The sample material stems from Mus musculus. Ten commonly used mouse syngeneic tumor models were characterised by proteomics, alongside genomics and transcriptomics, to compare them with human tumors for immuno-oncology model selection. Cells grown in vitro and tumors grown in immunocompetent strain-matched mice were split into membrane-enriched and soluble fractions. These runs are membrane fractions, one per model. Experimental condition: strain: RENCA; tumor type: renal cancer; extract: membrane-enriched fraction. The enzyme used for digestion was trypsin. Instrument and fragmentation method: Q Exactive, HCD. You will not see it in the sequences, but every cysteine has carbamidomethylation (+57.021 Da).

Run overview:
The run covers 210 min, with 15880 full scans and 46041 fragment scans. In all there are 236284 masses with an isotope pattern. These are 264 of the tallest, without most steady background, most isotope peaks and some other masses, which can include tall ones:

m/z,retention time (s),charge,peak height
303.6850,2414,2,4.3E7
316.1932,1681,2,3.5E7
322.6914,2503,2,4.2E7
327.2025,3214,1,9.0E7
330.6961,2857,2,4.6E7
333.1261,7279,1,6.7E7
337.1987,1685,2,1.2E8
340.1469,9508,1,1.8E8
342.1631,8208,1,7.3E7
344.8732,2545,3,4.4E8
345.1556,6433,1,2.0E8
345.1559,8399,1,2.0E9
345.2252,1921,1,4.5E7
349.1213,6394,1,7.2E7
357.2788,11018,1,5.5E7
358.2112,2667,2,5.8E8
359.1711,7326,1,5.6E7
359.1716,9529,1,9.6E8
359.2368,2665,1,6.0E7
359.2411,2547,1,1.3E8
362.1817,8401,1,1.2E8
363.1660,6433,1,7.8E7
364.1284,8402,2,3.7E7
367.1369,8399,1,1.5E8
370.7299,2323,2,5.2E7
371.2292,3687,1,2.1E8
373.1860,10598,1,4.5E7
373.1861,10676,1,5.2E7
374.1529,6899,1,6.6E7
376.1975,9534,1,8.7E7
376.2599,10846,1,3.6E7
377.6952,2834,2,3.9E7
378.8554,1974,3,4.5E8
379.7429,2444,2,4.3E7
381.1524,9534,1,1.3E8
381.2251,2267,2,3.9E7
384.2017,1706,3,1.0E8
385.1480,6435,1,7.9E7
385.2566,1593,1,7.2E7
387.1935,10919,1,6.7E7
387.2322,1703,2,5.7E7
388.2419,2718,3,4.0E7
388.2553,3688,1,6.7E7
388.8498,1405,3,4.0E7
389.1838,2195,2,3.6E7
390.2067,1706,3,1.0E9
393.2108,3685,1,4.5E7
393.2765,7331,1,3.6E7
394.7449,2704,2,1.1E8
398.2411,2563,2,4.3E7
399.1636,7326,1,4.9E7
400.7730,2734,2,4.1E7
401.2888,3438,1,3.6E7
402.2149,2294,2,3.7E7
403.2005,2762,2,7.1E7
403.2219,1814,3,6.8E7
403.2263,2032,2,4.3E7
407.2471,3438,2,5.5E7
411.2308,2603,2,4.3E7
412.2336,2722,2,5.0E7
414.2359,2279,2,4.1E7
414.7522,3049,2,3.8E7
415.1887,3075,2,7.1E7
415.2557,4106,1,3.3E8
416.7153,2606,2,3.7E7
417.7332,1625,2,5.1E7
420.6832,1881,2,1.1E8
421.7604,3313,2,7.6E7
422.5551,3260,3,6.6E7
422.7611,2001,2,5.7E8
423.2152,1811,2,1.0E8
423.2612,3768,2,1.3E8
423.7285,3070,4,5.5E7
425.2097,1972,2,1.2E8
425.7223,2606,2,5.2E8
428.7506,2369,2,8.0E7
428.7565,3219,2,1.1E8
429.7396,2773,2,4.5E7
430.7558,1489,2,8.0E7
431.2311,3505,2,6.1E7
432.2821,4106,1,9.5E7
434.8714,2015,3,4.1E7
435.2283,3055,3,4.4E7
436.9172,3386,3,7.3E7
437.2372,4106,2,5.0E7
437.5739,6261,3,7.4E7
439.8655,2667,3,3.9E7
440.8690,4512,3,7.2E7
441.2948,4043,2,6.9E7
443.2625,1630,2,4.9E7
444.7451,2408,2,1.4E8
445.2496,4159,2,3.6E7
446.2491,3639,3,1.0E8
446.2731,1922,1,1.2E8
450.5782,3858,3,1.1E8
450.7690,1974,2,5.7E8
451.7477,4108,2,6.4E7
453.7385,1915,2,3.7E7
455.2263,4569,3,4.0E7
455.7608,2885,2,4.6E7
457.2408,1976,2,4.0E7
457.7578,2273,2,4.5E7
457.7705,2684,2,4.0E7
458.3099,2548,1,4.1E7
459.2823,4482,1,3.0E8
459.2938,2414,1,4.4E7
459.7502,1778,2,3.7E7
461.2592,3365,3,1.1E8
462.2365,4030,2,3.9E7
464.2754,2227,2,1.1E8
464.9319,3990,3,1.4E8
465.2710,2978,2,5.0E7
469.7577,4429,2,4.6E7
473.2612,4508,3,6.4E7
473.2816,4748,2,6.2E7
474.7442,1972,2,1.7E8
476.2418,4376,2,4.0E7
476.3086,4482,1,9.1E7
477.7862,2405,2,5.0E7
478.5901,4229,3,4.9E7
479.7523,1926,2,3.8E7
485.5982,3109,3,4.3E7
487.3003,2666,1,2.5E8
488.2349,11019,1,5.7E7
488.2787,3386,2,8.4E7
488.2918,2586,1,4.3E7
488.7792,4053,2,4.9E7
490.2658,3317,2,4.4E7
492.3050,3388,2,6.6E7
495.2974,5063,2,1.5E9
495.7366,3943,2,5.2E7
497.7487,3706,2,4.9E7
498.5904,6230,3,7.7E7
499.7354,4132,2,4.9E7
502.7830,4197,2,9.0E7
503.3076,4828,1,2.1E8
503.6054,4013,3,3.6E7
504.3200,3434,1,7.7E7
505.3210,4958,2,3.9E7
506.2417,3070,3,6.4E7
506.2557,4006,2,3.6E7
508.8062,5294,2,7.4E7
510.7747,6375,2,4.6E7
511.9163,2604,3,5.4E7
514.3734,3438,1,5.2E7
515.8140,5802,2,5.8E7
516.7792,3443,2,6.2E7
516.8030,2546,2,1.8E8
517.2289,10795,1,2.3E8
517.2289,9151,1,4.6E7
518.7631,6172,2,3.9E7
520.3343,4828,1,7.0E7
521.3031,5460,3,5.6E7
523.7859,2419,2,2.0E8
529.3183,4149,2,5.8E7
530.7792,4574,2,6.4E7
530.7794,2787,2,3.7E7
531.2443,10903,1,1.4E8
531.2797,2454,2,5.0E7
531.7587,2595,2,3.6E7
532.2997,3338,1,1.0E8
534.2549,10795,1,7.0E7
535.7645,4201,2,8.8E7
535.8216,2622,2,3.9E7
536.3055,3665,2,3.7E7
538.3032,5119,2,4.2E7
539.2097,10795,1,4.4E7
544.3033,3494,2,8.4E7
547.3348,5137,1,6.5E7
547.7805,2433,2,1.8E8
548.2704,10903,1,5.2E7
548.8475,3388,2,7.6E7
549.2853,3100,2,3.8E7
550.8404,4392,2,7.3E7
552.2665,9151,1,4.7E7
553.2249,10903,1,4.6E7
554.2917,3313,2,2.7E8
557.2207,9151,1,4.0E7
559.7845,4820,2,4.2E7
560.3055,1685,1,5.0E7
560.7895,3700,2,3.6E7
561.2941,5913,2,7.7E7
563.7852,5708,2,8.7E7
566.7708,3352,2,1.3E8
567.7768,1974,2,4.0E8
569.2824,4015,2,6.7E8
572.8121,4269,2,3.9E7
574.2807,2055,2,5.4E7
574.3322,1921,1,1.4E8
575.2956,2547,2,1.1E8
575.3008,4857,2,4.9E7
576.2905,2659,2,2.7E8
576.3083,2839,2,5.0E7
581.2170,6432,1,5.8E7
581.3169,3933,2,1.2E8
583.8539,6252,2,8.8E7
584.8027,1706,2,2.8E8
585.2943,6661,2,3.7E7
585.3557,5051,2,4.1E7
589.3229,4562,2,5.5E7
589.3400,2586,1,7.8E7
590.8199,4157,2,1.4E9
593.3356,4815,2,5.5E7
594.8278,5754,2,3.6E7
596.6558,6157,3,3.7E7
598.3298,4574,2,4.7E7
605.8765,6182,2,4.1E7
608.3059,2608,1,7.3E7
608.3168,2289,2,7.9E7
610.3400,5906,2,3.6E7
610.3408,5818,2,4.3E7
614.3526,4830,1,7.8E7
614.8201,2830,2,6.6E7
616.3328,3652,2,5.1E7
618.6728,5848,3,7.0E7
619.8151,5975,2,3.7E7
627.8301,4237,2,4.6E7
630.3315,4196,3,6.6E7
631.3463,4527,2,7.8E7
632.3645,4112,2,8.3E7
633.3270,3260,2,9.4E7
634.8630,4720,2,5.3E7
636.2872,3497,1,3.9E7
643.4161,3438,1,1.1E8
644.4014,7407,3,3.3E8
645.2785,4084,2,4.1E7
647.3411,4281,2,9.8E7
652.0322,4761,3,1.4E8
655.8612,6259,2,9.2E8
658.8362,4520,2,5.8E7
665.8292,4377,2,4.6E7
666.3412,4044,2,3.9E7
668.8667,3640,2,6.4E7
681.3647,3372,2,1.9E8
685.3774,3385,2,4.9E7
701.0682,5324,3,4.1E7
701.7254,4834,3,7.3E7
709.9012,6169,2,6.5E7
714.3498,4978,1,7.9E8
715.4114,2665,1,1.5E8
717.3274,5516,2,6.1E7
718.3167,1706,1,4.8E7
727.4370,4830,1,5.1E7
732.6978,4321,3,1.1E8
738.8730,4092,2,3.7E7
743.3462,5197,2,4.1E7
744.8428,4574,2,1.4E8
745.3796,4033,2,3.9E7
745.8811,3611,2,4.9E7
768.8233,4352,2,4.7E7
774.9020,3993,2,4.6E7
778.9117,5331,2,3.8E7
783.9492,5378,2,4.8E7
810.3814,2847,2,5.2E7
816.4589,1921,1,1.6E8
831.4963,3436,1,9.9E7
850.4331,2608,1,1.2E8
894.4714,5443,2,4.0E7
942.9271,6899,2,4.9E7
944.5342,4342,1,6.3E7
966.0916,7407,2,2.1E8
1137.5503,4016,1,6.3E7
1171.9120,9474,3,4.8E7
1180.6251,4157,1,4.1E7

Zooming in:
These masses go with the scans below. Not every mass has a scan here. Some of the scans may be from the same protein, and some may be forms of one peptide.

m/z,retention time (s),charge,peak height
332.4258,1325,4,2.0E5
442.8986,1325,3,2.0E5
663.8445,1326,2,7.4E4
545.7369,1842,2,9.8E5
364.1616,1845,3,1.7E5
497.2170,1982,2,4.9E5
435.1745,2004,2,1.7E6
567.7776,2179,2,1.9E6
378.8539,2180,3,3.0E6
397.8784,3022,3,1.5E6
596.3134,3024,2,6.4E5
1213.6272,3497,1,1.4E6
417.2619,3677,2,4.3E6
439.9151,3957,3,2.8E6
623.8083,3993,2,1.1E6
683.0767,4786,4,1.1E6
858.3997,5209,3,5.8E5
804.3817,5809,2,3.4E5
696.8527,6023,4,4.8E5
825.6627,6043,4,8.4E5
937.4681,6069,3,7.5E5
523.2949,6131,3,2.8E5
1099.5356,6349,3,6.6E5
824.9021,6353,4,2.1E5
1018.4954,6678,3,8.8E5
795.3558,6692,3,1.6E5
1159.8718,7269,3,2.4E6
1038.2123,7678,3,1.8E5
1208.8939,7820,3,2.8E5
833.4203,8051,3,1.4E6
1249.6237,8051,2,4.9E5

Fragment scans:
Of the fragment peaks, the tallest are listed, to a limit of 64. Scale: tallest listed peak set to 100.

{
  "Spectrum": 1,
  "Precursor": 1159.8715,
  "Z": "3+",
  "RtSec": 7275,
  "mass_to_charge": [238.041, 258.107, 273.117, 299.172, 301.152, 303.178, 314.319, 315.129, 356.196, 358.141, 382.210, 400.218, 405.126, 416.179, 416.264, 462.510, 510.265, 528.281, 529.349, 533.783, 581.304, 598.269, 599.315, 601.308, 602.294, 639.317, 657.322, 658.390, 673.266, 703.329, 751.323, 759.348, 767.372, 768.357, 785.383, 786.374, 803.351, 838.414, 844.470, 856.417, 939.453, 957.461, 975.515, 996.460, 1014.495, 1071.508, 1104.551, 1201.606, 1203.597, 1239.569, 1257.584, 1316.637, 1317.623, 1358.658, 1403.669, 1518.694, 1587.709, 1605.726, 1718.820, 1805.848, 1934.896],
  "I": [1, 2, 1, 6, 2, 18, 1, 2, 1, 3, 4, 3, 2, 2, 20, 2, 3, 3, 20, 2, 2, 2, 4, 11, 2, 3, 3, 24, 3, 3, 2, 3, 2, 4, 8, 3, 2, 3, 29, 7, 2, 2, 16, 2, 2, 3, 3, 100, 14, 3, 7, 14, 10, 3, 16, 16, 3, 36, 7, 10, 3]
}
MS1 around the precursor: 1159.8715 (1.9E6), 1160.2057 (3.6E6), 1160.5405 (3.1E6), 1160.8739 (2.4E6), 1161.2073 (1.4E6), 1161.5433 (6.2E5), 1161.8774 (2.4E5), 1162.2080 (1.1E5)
Fragment matches:
mz,ion
303.18,y2
416.26,y3
529.35,y4
658.39,y5
844.47,y6
975.52,y7
1104.55,y8
1201.61,y9
601.31,y9(2+)
1316.64,y10
1403.67,y11
1518.69,y12
1605.73,y13
1718.82,y14
1805.85,y15
1934.90,y16
299.17,b3
400.22,b4
528.28,b5
599.32,b6
785.38,b8
856.42,b9
957.46,b10
1014.50,b11
1071.51,b12
1257.58,b13
1587.71,y13-18
382.21,b4-18
510.27,b5-18
581.30,b6-18
639.32,b7-17
767.37,b8-18
768.36,b8-17
838.41,b9-18
939.45,b10-18
1239.57,b13-18
258.11,int(QE)
301.15,int(AQT)
315.13,int(GQE)
358.14,int(PEM)
405.13,int(SDSD)
416.18,int(TGQE)
673.27,int(PEMWE)
Best hit: VAQTQAGEATGGWTGQESLSDSDPEMWELLQR
ID confidence: 75%

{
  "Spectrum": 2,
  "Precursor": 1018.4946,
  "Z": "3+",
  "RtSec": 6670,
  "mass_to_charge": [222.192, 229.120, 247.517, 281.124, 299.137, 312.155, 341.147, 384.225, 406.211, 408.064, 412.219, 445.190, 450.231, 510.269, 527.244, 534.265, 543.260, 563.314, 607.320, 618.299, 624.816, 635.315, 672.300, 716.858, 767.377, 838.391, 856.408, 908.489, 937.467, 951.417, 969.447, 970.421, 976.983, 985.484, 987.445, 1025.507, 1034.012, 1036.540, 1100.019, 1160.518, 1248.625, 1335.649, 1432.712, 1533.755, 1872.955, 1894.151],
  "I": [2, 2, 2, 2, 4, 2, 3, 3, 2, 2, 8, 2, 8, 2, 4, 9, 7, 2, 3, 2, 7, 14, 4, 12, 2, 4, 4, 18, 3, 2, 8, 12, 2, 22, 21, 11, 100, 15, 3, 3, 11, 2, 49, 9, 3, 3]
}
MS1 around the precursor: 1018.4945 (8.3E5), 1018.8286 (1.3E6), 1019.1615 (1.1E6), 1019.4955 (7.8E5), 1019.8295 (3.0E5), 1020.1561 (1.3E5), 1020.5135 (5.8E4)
Fragment matches:
mz,ion
450.23,y4
563.31,y5
908.49,y8
1036.54,y9
1248.63,y11
624.82,y11(2+)
1335.65,y12
1432.71,y13
716.86,y13(2+)
1533.76,y14
767.38,y14(2+)
985.48,y18(2+)
1034.01,y19(2+)
445.19,b4
856.41,b8
987.45,b9
510.27,y9-17(2+)
976.98,y18-17(2+)
1025.51,y19-17(2+)
312.16,b3-18
838.39,b8-18
969.45,b9-18
970.42,b9-17
229.12,int(LD)
281.12,int(PSN-18)
299.14,int(PSN)
341.15,int(PDQ)
406.21,int(PPPN)
412.22,int(PSNL)
534.27,int(PPPNQ)
543.26,int(PSNLM)
635.32,int(PPPNQT)
Best hit: ESLDPSNLMPPPNQTPSPDQPFTLSTSR
ID confidence: 90%

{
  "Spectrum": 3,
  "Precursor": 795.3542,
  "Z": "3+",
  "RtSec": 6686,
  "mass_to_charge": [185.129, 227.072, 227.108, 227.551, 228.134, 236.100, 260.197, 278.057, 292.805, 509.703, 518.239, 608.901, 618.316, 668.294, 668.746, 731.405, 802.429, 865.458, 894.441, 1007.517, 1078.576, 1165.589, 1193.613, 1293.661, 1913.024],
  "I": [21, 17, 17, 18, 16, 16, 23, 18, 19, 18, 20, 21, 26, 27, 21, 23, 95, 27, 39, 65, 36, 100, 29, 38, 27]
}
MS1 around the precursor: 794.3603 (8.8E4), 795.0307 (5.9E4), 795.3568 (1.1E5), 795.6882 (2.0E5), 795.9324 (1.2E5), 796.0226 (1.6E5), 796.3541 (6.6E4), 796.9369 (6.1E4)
Fragment matches:
mz,ion
260.20,y2
618.32,y5
731.41,y6
802.43,y7
1078.58,y9
1193.61,y10
Best hit: GYEQFAYDGCDYIALNEDLK
ID confidence: 90%

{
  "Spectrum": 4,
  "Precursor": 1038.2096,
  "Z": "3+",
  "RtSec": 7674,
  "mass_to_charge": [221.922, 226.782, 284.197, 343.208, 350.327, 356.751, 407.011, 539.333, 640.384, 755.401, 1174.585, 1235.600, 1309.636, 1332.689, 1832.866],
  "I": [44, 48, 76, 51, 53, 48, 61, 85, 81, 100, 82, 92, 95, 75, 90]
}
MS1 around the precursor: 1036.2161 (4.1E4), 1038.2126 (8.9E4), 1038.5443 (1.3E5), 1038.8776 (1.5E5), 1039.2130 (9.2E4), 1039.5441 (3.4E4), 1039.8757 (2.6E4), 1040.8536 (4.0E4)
Fragment matches:
mz,ion
343.21,y3
539.33,y5
640.38,y6
755.40,y7
1174.59,y10
1235.60,y20(2+)
284.20,b3
Best hit: LGLLVFPYLHQDWEVQYQQDTPVAPR
ID confidence: 90%

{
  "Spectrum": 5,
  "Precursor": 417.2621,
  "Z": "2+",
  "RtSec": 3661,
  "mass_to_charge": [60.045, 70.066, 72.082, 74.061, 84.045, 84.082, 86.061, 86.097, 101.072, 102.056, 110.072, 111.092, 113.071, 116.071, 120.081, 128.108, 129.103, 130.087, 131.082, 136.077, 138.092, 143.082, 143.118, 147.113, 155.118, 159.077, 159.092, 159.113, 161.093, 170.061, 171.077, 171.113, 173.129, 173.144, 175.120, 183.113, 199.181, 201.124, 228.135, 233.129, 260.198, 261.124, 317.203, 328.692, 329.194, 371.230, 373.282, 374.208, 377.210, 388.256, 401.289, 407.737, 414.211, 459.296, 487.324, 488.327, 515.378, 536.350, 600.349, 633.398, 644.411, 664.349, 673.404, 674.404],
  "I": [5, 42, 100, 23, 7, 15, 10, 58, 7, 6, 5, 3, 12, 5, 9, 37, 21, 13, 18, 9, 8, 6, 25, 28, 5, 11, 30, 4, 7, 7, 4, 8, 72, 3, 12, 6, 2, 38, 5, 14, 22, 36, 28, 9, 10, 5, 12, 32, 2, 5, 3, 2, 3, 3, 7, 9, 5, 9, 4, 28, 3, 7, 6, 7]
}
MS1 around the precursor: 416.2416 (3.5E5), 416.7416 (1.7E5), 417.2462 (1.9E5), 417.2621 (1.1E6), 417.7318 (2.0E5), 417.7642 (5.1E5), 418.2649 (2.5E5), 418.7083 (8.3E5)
Fragment matches:
mz,ion
147.11,y1
260.20,y2
373.28,y3
536.35,y4
633.40,y5
317.20,y5(2+)
201.12,b2
129.10,y1-18
130.09,y1-17
183.11,b2-18
173.13,a2
233.13,int(PY-28)
261.12,int(PY)
374.21,int(PYI)
70.07,immonium P
72.08,immonium V
74.06,immonium T
84.08,immonium K-17
86.10,immonium L/I
136.08,immonium Y
Best hit: VTPYILK
ID confidence: 75%

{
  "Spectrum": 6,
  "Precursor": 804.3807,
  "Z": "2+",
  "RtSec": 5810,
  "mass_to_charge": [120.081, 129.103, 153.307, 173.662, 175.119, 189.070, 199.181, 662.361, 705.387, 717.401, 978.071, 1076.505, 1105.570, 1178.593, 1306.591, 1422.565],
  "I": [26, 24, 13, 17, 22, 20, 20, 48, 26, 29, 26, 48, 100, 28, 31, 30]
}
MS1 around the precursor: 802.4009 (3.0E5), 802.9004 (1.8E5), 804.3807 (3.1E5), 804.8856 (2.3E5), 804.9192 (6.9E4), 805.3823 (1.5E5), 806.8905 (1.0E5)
Fragment matches:
mz,ion
175.12,y1
717.40,y6
1076.51,y9
1306.59,y11
189.07,b2
Best hit: MGLTEDEDVQAMLR
ID confidence: 90%

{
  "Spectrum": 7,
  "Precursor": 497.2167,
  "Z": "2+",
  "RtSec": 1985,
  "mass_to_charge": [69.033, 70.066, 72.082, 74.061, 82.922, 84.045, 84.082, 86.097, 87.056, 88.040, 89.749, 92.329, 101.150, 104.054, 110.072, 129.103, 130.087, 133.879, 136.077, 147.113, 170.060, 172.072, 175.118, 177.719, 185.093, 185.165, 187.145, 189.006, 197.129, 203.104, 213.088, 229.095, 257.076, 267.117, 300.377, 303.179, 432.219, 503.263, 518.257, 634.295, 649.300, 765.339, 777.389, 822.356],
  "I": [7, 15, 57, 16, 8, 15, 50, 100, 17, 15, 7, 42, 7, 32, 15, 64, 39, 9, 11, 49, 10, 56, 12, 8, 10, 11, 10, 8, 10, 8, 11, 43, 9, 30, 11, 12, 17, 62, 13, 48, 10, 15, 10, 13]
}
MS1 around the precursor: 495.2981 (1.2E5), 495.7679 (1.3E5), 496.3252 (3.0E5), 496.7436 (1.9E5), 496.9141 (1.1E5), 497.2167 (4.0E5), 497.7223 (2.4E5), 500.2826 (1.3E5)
Fragment matches:
mz,ion
175.12,y1
303.18,y3
432.22,y4
503.26,y5
634.30,y6
765.34,y7
822.36,y8
172.07,b2
229.10,b3
87.06,a1
84.05,immonium E-18
104.05,immonium M
Best hit: NGGMMAEGAR
ID confidence: 99%

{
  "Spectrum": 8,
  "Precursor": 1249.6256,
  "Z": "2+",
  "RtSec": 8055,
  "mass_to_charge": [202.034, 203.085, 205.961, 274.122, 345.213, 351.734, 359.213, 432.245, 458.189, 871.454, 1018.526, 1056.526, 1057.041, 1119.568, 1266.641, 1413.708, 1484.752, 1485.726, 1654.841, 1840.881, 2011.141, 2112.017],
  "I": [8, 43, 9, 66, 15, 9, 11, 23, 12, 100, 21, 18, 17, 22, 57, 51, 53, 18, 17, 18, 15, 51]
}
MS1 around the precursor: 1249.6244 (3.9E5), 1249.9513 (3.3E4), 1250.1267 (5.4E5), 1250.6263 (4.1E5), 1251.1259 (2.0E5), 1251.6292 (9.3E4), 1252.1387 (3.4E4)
Fragment matches:
mz,ion
345.21,y3
432.25,y4
871.45,y8
1018.53,y9
1119.57,y10
1266.64,y11
1413.71,y12
1484.75,y13
1654.84,y15
2112.02,y20
1056.53,y20(2+)
203.09,b2
274.12,b3
458.19,int(PSSGE)
Best hit: AMALPSSGEGLAFFTFPNIDSPTK
ID confidence: 99%

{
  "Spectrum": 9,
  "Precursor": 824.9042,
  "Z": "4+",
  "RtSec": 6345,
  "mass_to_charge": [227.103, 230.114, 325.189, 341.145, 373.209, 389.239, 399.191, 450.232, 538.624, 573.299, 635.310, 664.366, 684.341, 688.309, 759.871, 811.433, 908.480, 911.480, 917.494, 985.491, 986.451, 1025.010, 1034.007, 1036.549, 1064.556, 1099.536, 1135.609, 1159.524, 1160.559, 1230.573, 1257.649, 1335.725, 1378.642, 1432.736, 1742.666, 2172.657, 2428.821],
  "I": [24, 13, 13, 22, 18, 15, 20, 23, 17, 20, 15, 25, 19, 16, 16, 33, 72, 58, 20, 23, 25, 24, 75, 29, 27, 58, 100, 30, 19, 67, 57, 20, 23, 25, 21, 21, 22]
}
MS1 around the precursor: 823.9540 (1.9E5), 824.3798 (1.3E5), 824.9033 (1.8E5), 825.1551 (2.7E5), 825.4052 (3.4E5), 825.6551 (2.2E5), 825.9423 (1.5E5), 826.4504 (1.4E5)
Compared with scan 2, the neutral mass is about 243.13 Da heavier. Recurring here: scan 2's y4, y8, y9, y13, y18(2+) and y19(2+). Shifted by that mass: that scan's b4 to 688.31 (b6 here), b8 to 1099.54 (b10 here), b9 to 1230.57 (b11 here).
Fragment matches:
mz,ion
450.23,y4
664.37,y6
811.43,y7
908.48,y8
1036.55,y9
1432.74,y13
985.49,y18(2+)
1034.01,y19(2+)
573.30,b5
688.31,b6
986.45,b9
1099.54,b10
1230.57,b11
1025.01,y19-18(2+)
227.10,b2-17
230.11,int(QT)
341.15,int(PDQ)
Best hit: DKESLDPSNLMPPPNQTPSPDQPFTLSTSR
ID confidence: 90%

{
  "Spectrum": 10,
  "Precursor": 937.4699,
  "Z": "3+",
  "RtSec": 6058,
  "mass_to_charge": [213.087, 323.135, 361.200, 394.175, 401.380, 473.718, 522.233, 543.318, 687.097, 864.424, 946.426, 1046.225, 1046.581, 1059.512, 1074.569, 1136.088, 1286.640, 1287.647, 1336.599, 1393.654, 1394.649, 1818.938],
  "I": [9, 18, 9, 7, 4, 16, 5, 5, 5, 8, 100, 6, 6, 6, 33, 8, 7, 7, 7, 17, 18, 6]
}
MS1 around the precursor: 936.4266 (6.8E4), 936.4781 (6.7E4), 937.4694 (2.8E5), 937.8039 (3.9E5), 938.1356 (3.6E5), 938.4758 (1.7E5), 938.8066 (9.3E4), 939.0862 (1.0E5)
Fragment matches:
mz,ion
361.20,y2
946.43,y7
473.72,y7(2+)
1059.51,y8
1336.60,y11
1393.65,y12
1136.09,y20(2+)
323.14,b3-18
394.18,b4-18
522.23,b5-18
864.42,b8-18
1074.57,b10-18
1286.64,b12-18
1287.65,b12-17
213.09,int(PD)
1394.65,y12 iso1
Best hit: EPNAQVSRPIPDIGGGYIPTEEEWR
ID confidence: 90%

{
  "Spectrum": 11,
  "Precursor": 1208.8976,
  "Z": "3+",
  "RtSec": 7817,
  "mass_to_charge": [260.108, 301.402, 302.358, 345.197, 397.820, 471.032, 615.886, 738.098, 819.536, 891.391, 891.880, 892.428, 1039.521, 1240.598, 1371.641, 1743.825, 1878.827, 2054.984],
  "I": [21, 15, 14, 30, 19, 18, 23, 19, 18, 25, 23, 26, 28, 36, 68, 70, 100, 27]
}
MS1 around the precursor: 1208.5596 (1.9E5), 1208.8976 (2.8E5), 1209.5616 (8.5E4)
Fragment matches: nothing assigned
Best hit: none found

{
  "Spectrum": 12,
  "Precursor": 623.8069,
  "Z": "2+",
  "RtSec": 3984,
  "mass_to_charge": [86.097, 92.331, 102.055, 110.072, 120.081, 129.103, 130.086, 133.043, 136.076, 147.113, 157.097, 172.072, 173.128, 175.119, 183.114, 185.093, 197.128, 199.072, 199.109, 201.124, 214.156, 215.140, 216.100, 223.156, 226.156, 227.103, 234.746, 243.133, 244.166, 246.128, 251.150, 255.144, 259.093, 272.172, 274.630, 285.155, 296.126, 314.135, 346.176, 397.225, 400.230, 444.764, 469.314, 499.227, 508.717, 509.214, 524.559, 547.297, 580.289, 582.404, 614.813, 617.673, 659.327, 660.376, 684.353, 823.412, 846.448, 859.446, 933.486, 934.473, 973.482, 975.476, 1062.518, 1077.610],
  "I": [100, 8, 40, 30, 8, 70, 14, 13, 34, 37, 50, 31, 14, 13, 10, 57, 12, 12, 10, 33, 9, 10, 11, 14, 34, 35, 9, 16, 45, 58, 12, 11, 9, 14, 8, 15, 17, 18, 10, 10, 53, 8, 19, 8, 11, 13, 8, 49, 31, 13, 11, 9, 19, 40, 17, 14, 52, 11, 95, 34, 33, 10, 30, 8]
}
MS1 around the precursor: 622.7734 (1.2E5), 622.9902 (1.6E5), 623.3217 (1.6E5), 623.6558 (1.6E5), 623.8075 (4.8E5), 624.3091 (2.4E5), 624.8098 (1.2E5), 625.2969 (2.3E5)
Fragment matches:
mz,ion
175.12,y1
272.17,y2
400.23,y4
547.30,y5
660.38,y6
846.45,y8
933.49,y9
1062.52,y10
580.29,y11(2+)
185.09,b2
314.14,b3
255.14,y2-17
296.13,b3-18
157.10,a2
614.81,parent-18(2+)
199.11,int(PE-28)
215.14,int(EL-28)
227.10,int(PE)
243.13,int(EL)
86.10,immonium L/I
102.06,immonium E
120.08,immonium F
Best hit: SPESGELFGAPR
ID confidence: 99%

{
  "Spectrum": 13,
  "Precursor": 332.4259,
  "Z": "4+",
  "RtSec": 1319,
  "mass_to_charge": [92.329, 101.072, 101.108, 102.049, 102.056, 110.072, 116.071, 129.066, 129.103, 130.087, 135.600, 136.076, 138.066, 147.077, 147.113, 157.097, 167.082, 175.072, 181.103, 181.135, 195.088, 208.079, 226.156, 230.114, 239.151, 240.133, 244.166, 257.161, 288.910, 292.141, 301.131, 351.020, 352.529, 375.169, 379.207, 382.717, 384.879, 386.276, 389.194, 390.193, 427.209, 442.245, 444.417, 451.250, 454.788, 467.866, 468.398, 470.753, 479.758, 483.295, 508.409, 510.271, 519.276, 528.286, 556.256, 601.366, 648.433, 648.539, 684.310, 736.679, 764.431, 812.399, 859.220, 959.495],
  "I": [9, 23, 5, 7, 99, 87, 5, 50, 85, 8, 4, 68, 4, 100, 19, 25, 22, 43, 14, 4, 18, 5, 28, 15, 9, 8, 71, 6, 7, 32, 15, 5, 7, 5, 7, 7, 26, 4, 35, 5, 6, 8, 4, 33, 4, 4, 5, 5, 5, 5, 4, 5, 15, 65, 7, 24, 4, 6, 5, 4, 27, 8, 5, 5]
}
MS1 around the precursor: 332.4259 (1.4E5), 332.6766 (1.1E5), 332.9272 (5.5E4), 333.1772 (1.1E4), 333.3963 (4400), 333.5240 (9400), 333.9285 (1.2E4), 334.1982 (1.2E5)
Fragment matches:
mz,ion
147.11,y1
244.17,y2
601.37,y5
764.43,y6
382.72,y6(2+)
451.25,y7(2+)
479.76,y8(2+)
528.29,y9(2+)
352.53,y9(3+)
384.88,y10(3+)
288.91,y10(4+)
175.07,b2
129.10,y1-18
130.09,y1-17
226.16,y2-18
483.30,y4-17
442.25,y7-18(2+)
470.75,y8-18(2+)
519.28,y9-18(2+)
147.08,a2
195.09,int(GH)
230.11,int(TQ)
257.16,int(QK)
292.14,int(PGH)
301.13,int(HY)
389.19,int(PPGH)
556.26,int(PGHYT)
684.31,int(PGHYTQ)
101.07,immonium Q
101.11,immonium K
110.07,immonium H
136.08,immonium Y
Best hit: SSPPGHYTQKPK
ID confidence: 99%

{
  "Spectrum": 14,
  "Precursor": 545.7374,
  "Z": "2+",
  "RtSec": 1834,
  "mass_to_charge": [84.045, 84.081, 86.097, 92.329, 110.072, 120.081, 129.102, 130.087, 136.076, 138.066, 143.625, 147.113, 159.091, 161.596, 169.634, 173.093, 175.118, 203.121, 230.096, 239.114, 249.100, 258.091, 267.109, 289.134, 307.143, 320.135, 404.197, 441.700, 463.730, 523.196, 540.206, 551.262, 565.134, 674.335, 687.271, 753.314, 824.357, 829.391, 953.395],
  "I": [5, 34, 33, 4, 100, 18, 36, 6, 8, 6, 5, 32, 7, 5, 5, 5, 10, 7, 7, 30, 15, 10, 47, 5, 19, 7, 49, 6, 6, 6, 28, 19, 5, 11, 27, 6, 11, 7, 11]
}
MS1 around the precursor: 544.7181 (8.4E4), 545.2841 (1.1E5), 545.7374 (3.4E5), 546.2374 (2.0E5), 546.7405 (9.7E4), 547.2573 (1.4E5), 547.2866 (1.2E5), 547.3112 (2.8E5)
Fragment matches:
mz,ion
147.11,y1
307.14,y2
404.20,y3
551.26,y4
753.31,y6
824.36,y7
953.40,y8
267.11,b2
540.21,b5
687.27,b6
129.10,y1-18
130.09,y1-17
289.13,y2-18
249.10,b2-18
320.14,b3-18
239.11,a2
230.10,int(PC-28)
258.09,int(PC)
84.05,immonium E-18
84.08,immonium K-17
110.07,immonium H
120.08,immonium F
Best hit: HEASDFPCK
ID confidence: 99%

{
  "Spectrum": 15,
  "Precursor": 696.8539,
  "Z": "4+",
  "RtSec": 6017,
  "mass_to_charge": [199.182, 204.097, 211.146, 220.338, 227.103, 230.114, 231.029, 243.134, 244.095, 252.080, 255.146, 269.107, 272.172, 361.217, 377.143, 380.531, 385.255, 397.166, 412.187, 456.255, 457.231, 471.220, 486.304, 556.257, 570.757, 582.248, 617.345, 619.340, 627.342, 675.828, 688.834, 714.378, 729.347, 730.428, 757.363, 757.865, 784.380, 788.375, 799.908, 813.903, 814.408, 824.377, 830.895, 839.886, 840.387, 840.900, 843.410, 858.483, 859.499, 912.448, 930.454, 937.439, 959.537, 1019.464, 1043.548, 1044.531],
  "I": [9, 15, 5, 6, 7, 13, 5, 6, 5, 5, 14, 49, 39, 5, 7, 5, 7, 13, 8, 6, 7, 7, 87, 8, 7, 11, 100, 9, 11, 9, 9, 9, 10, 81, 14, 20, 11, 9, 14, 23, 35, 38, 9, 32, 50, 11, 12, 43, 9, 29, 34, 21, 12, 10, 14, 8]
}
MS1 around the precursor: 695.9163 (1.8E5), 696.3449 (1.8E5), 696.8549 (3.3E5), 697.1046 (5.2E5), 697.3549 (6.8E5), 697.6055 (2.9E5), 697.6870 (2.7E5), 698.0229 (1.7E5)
Fragment matches:
mz,ion
272.17,y2
385.26,y3
486.30,y4
617.35,y5
730.43,y6
858.48,y7
959.54,y8
269.11,b2
397.17,b3
582.25,b5
824.38,b7
839.89,b15(2+)
255.15,y2-17
830.90,b15-18(2+)
1019.46,b18-17(2+)
211.15,int(LP)
227.10,int(PE)
230.11,int(TQ)
243.13,int(LE)
840.39,b15(2+) iso1
Best hit: MHQGQLEIDKSPEGQFTQLMTLPR
ID confidence: 99%

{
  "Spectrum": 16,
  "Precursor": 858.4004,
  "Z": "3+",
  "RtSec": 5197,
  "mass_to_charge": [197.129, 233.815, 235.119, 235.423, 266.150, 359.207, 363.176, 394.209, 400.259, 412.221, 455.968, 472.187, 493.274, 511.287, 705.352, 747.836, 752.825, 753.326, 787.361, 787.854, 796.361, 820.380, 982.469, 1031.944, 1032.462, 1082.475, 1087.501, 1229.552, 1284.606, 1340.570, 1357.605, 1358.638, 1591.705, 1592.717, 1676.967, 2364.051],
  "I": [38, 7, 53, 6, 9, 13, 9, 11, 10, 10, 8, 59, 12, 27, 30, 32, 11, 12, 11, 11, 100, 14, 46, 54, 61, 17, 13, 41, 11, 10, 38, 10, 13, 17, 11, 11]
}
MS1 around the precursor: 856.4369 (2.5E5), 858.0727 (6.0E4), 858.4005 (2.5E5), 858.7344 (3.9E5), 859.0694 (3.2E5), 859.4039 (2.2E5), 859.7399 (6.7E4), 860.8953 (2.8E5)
Fragment matches:
mz,ion
359.21,y3
705.35,y7
820.38,y8
1082.48,y10
1229.55,y11
1357.61,y12
747.84,y13(2+)
1591.71,y14
796.36,y14(2+)
1031.94,y19(2+)
197.13,b2
511.29,b5
982.47,b10
1340.57,y12-17
787.36,y14-18(2+)
787.85,y14-17(2+)
493.27,b5-18
235.12,int(PH)
363.18,int(PHQ)
412.22,int(PVSQ)
472.19,int(PGMAD)
1592.72,y14 iso1
Best hit: VPVSQPGMADPHQFFDDTSSAPSR
ID confidence: 90%

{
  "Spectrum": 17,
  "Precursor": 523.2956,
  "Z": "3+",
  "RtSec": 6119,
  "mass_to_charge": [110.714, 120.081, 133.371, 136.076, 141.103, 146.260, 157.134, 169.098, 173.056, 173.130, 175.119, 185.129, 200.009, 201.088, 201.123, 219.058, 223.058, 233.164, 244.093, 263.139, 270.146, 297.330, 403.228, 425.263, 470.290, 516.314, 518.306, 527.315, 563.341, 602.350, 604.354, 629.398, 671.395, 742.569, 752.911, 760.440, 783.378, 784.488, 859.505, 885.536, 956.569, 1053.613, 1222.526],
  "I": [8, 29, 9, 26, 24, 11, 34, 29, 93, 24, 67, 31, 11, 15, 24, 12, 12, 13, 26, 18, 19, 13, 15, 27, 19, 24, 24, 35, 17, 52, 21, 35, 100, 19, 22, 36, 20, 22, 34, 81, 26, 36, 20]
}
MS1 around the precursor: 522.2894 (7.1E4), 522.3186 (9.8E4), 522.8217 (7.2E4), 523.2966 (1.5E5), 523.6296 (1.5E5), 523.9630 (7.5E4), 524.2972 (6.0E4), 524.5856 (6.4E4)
Fragment matches:
mz,ion
175.12,y1
425.26,y3
671.40,y5
784.49,y6
885.54,y7
956.57,y8
1053.61,y9
527.32,y9(2+)
173.06,b2
244.09,b3
518.31,y9-18(2+)
141.10,int(AP-28)
157.13,int(LA-28)
169.10,int(AP)
173.13,int(SL-28)
185.13,int(LA)
201.12,int(SL)
270.15,int(PAT)
120.08,immonium F
Best hit: DGASLAPATLFVHIR
ID confidence: 99%

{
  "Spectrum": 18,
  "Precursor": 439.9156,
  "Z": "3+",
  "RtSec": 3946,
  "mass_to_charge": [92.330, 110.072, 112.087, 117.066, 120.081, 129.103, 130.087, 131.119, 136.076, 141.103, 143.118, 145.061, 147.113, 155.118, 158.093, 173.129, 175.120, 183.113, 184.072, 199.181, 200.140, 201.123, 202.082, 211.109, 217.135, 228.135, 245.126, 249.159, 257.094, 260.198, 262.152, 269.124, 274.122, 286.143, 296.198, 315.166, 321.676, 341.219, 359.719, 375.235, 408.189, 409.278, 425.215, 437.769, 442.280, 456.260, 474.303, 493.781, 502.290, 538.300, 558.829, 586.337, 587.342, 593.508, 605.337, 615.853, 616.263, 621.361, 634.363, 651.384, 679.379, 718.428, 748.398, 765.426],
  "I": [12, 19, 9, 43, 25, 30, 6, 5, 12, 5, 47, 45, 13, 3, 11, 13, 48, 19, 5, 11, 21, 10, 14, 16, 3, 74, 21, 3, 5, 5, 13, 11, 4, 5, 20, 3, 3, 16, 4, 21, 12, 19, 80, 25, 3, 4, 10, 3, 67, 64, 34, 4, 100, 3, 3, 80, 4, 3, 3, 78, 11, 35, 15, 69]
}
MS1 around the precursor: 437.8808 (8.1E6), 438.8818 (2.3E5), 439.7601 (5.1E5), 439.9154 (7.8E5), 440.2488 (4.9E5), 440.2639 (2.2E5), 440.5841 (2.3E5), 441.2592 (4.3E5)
Fragment matches:
mz,ion
175.12,y1
262.15,y2
375.24,y3
474.30,y4
718.43,y6
359.72,y6(2+)
437.77,y7(2+)
502.29,y8(2+)
558.83,y9(2+)
587.34,y10(2+)
615.85,y11(2+)
145.06,b2
202.08,b3
315.17,b4
158.09,y1-17
245.13,y2-17
493.78,y8-17(2+)
184.07,b3-18
117.07,a2
173.13,int(LS-28)
183.11,int(LS-18)
201.12,int(LS)
228.14,int(GGI)
456.26,int(GIER)
112.09,immonium R-17
120.08,immonium F
Best hit: SGGIERPFVLSR
ID confidence: 99%

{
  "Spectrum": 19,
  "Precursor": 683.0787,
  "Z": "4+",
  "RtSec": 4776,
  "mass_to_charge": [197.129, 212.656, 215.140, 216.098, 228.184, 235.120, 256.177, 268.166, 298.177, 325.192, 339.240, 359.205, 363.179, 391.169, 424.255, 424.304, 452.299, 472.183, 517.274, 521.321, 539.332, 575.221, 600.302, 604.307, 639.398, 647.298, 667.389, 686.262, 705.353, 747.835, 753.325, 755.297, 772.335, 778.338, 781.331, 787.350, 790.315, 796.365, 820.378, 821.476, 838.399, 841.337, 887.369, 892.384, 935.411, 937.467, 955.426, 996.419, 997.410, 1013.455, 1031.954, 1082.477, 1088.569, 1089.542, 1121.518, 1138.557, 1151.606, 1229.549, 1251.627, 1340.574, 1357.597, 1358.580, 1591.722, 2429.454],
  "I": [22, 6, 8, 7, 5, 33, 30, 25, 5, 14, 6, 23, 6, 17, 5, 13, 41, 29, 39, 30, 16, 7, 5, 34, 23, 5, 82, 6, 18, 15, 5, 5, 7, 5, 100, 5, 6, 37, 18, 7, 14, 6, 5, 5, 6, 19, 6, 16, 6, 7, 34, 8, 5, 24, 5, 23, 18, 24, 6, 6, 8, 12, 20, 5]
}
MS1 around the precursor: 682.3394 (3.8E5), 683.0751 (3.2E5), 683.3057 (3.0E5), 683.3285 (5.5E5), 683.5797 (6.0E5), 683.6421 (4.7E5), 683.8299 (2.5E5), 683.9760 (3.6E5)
Against scan 16, this peptide measures about 156.11 Da heavier. The peaks in common include that scan's y8, y10, y11, y12, y13(2+), y14, y14(2+) and y19(2+). Moved by the same mass: scan 16's b5 to 667.39 (b6 here), b10 to 1138.56 (b11 here).
Fragment matches:
mz,ion
359.21,y3
517.27,y5
604.31,y6
705.35,y7
820.38,y8
935.41,y9
1082.48,y10
1229.55,y11
1357.60,y12
747.84,y13(2+)
1591.72,y14
796.37,y14(2+)
1031.95,y19(2+)
256.18,b2
452.30,b4
539.33,b5
667.39,b6
821.48,b8
1138.56,b11
1340.57,y12-17
787.35,y14-18(2+)
521.32,b5-18
325.19,b6-18(2+)
228.18,a2
424.30,a4
639.40,a6
197.13,int(VP)
216.10,int(SQ)
235.12,int(PH)
363.18,int(PHQ)
Best hit: RVPVSQPGMADPHQFFDDTSSAPSR
ID confidence: 99%

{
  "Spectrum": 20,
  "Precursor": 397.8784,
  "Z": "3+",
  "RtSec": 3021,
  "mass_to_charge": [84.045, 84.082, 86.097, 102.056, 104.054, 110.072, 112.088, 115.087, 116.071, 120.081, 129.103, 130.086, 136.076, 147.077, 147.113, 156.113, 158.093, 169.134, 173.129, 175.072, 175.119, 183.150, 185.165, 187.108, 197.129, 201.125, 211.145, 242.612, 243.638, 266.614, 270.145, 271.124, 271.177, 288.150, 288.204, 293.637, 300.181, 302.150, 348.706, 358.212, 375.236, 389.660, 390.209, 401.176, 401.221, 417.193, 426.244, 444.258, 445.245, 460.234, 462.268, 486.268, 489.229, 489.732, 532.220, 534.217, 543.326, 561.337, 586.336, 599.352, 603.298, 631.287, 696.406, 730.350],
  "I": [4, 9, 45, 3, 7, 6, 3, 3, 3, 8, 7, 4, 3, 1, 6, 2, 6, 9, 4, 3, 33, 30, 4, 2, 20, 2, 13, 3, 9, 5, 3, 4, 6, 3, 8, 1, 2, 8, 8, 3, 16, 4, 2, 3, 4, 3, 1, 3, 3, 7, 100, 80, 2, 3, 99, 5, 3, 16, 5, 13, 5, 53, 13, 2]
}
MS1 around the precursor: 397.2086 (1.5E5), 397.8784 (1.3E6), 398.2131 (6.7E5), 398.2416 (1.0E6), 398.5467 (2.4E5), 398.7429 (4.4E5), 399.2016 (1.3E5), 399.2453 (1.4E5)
Fragment matches:
mz,ion
175.12,y1
288.20,y2
375.24,y3
462.27,y4
561.34,y5
288.15,b2
417.19,b3
532.22,b4
266.61,b4(2+)
631.29,b5
158.09,y1-17
271.18,y2-17
358.21,y3-17
444.26,y4-18
445.25,y4-17
543.33,y5-18
271.12,b2-17
603.30,a5
147.08,int(SS-28)
173.13,int(SI-28)
175.07,int(SS)
187.11,int(VS)
201.13,int(SI)
401.18,int(RED)
84.05,immonium E-18
86.10,immonium L/I
102.06,immonium E
104.05,immonium M
112.09,immonium R-17
Best hit: MREDVVSSIR
ID confidence: 99%

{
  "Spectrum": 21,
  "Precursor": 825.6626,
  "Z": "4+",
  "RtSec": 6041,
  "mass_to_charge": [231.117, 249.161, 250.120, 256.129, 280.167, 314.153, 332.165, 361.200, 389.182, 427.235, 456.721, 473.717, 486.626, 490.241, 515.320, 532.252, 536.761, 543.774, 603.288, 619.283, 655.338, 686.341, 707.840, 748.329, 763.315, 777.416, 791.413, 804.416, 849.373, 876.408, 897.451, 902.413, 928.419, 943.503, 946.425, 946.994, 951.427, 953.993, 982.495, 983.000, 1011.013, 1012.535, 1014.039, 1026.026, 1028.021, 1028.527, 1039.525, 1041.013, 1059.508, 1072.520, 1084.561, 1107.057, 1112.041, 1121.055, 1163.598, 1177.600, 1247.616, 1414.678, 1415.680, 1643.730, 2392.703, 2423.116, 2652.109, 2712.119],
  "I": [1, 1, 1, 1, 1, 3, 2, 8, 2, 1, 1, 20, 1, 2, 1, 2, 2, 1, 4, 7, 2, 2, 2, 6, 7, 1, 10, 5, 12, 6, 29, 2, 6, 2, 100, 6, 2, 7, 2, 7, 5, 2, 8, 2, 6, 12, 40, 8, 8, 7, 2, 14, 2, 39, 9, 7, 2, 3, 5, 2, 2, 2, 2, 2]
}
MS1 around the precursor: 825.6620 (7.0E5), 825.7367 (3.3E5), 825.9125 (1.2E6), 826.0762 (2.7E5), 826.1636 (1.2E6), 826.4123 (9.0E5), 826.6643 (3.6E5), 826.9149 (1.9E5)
Compared with scan 10, this peptide measures about 489.23 Da heavier. The peaks in common include that scan's y2, y7, y7(2+) and y8.
Fragment matches:
mz,ion
361.20,y2
748.33,y5
849.37,y6
946.43,y7
473.72,y7(2+)
1059.51,y8
490.24,b4
619.28,b5
686.34,b12(2+)
791.41,b14(2+)
897.45,b16(2+)
953.99,b17(2+)
982.50,b18(2+)
655.34,b18(3+)
1011.01,b19(2+)
1039.53,b20(2+)
1121.06,b21(2+)
1177.60,b22(2+)
928.42,y7-18
1112.04,b21-18(2+)
Best hit: ADFREPNAQVSRPIPDIGGGYIPTEEEWR
ID confidence: 99%
Likely also present: VMTIPYQPMPASSPVICAGGQDR, charge 3, m/z 825.74; its peaks: b2 231.12, b3 332.17, y6 603.29, y7 763.32, y10 1072.52, y14 1414.68

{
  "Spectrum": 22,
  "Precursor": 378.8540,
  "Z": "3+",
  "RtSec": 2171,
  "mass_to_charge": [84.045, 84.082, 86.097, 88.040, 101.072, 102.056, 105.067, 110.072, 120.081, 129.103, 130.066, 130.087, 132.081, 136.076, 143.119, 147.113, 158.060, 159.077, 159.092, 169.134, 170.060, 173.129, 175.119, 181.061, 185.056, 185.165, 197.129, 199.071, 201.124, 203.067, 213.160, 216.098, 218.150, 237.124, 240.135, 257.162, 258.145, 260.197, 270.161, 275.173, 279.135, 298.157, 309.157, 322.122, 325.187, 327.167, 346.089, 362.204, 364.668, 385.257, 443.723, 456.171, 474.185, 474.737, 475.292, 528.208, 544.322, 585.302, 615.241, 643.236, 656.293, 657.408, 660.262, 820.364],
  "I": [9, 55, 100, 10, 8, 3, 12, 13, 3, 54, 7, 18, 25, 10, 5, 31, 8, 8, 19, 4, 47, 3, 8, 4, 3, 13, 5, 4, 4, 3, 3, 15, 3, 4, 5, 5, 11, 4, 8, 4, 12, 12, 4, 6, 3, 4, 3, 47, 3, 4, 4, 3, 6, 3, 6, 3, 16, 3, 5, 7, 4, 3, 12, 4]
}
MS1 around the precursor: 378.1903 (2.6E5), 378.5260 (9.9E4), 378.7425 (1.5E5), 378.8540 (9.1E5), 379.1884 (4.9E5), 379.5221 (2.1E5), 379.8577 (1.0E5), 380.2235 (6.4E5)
Fragment matches:
mz,ion
147.11,y1
275.17,y2
362.20,y3
475.29,y4
820.36,y7
474.74,y8(2+)
660.26,b5
129.10,y1-18
130.09,y1-17
257.16,y2-18
258.15,y2-17
298.16,b2-17
528.21,b4-17
643.24,b5-17
322.12,b5-17(2+)
346.09,int(DDD)
474.19,int(KDDD)
84.05,immonium Q-17
84.08,immonium K-17
86.10,immonium L/I
88.04,immonium D
101.07,immonium Q
159.09,immonium W
Best hit: WKDDDISQK
ID confidence: 99%

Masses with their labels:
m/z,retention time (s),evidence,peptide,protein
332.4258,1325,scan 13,SSPPGHYTQKPK,Ociad1
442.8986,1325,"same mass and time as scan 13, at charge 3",SSPPGHYTQKPK,Ociad1
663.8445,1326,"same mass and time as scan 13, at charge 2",SSPPGHYTQKPK,Ociad1
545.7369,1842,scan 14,HEASDFPCK,Ptpn1
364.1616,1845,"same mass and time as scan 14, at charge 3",HEASDFPCK,Ptpn1
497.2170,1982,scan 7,NGGMMAEGAR,Taco1
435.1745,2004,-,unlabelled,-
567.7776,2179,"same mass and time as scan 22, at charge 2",WKDDDISQK,Hccs
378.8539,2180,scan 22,WKDDDISQK,Hccs
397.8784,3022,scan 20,MREDVVSSIR,Tomm5
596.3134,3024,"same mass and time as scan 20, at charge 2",MREDVVSSIR,Tomm5
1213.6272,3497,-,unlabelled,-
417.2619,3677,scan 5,VTPYILK (uncertain),"Tomm5, if the peptide is right"
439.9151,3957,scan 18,SGGIERPFVLSR,Ganab
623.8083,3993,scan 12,SPESGELFGAPR,St6galnac2
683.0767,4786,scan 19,RVPVSQPGMADPHQFFDDTSSAPSR,Yif1b
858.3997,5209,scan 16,VPVSQPGMADPHQFFDDTSSAPSR,Yif1b
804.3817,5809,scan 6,MGLTEDEDVQAMLR,Plcd3
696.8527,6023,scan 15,MHQGQLEIDKSPEGQFTQLMTLPR,Tamm41
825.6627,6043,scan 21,ADFREPNAQVSRPIPDIGGGYIPTEEEWR,Ociad1
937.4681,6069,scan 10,EPNAQVSRPIPDIGGGYIPTEEEWR,Ociad1
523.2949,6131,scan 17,DGASLAPATLFVHIR,Plcd3
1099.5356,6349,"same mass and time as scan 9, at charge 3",DKESLDPSNLMPPPNQTPSPDQPFTLSTSR,Hccs
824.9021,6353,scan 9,DKESLDPSNLMPPPNQTPSPDQPFTLSTSR,Hccs
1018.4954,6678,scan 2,ESLDPSNLMPPPNQTPSPDQPFTLSTSR,Hccs
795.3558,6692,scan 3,GYEQFAYDGCDYIALNEDLK,H2-L (or a close relative)
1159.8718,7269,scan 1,VAQTQAGEATGGWTGQESLSDSDPEMWELLQR (uncertain),-
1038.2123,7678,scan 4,LGLLVFPYLHQDWEVQYQQDTPVAPR,Yif1b
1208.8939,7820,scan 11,unlabelled,-
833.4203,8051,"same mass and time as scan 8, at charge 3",AMALPSSGEGLAFFTFPNIDSPTK,Hmox1
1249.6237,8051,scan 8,AMALPSSGEGLAFFTFPNIDSPTK,Hmox1

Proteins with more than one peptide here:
- Scans 2, 9 and 22: 3 peptides of Holocytochrome c-type synthase (Hccs, P53702). These scans cover residues 79-108 and 141-149 of its 272 residues.
- Scans 4, 16 and 19: 3 peptides of Protein YIF1B (Yif1b, Q9CX30). These scans cover residues 23-47 and 121-146 of its 311 residues.
- Scans 6 and 17: 2 peptides of 1-phosphatidylinositol 4,5-bisphosphate phosphodiesterase delta-3 (Plcd3, Q8K2J0). These scans cover residues 50-63 and 767-781 of its 785 residues.
- Scans 10, 13 and 21: 3 peptides of OCIA domain-containing protein 1 (Ociad1, Q9CRD0). These scans cover residues 5-33 and 122-133 of its 247 residues.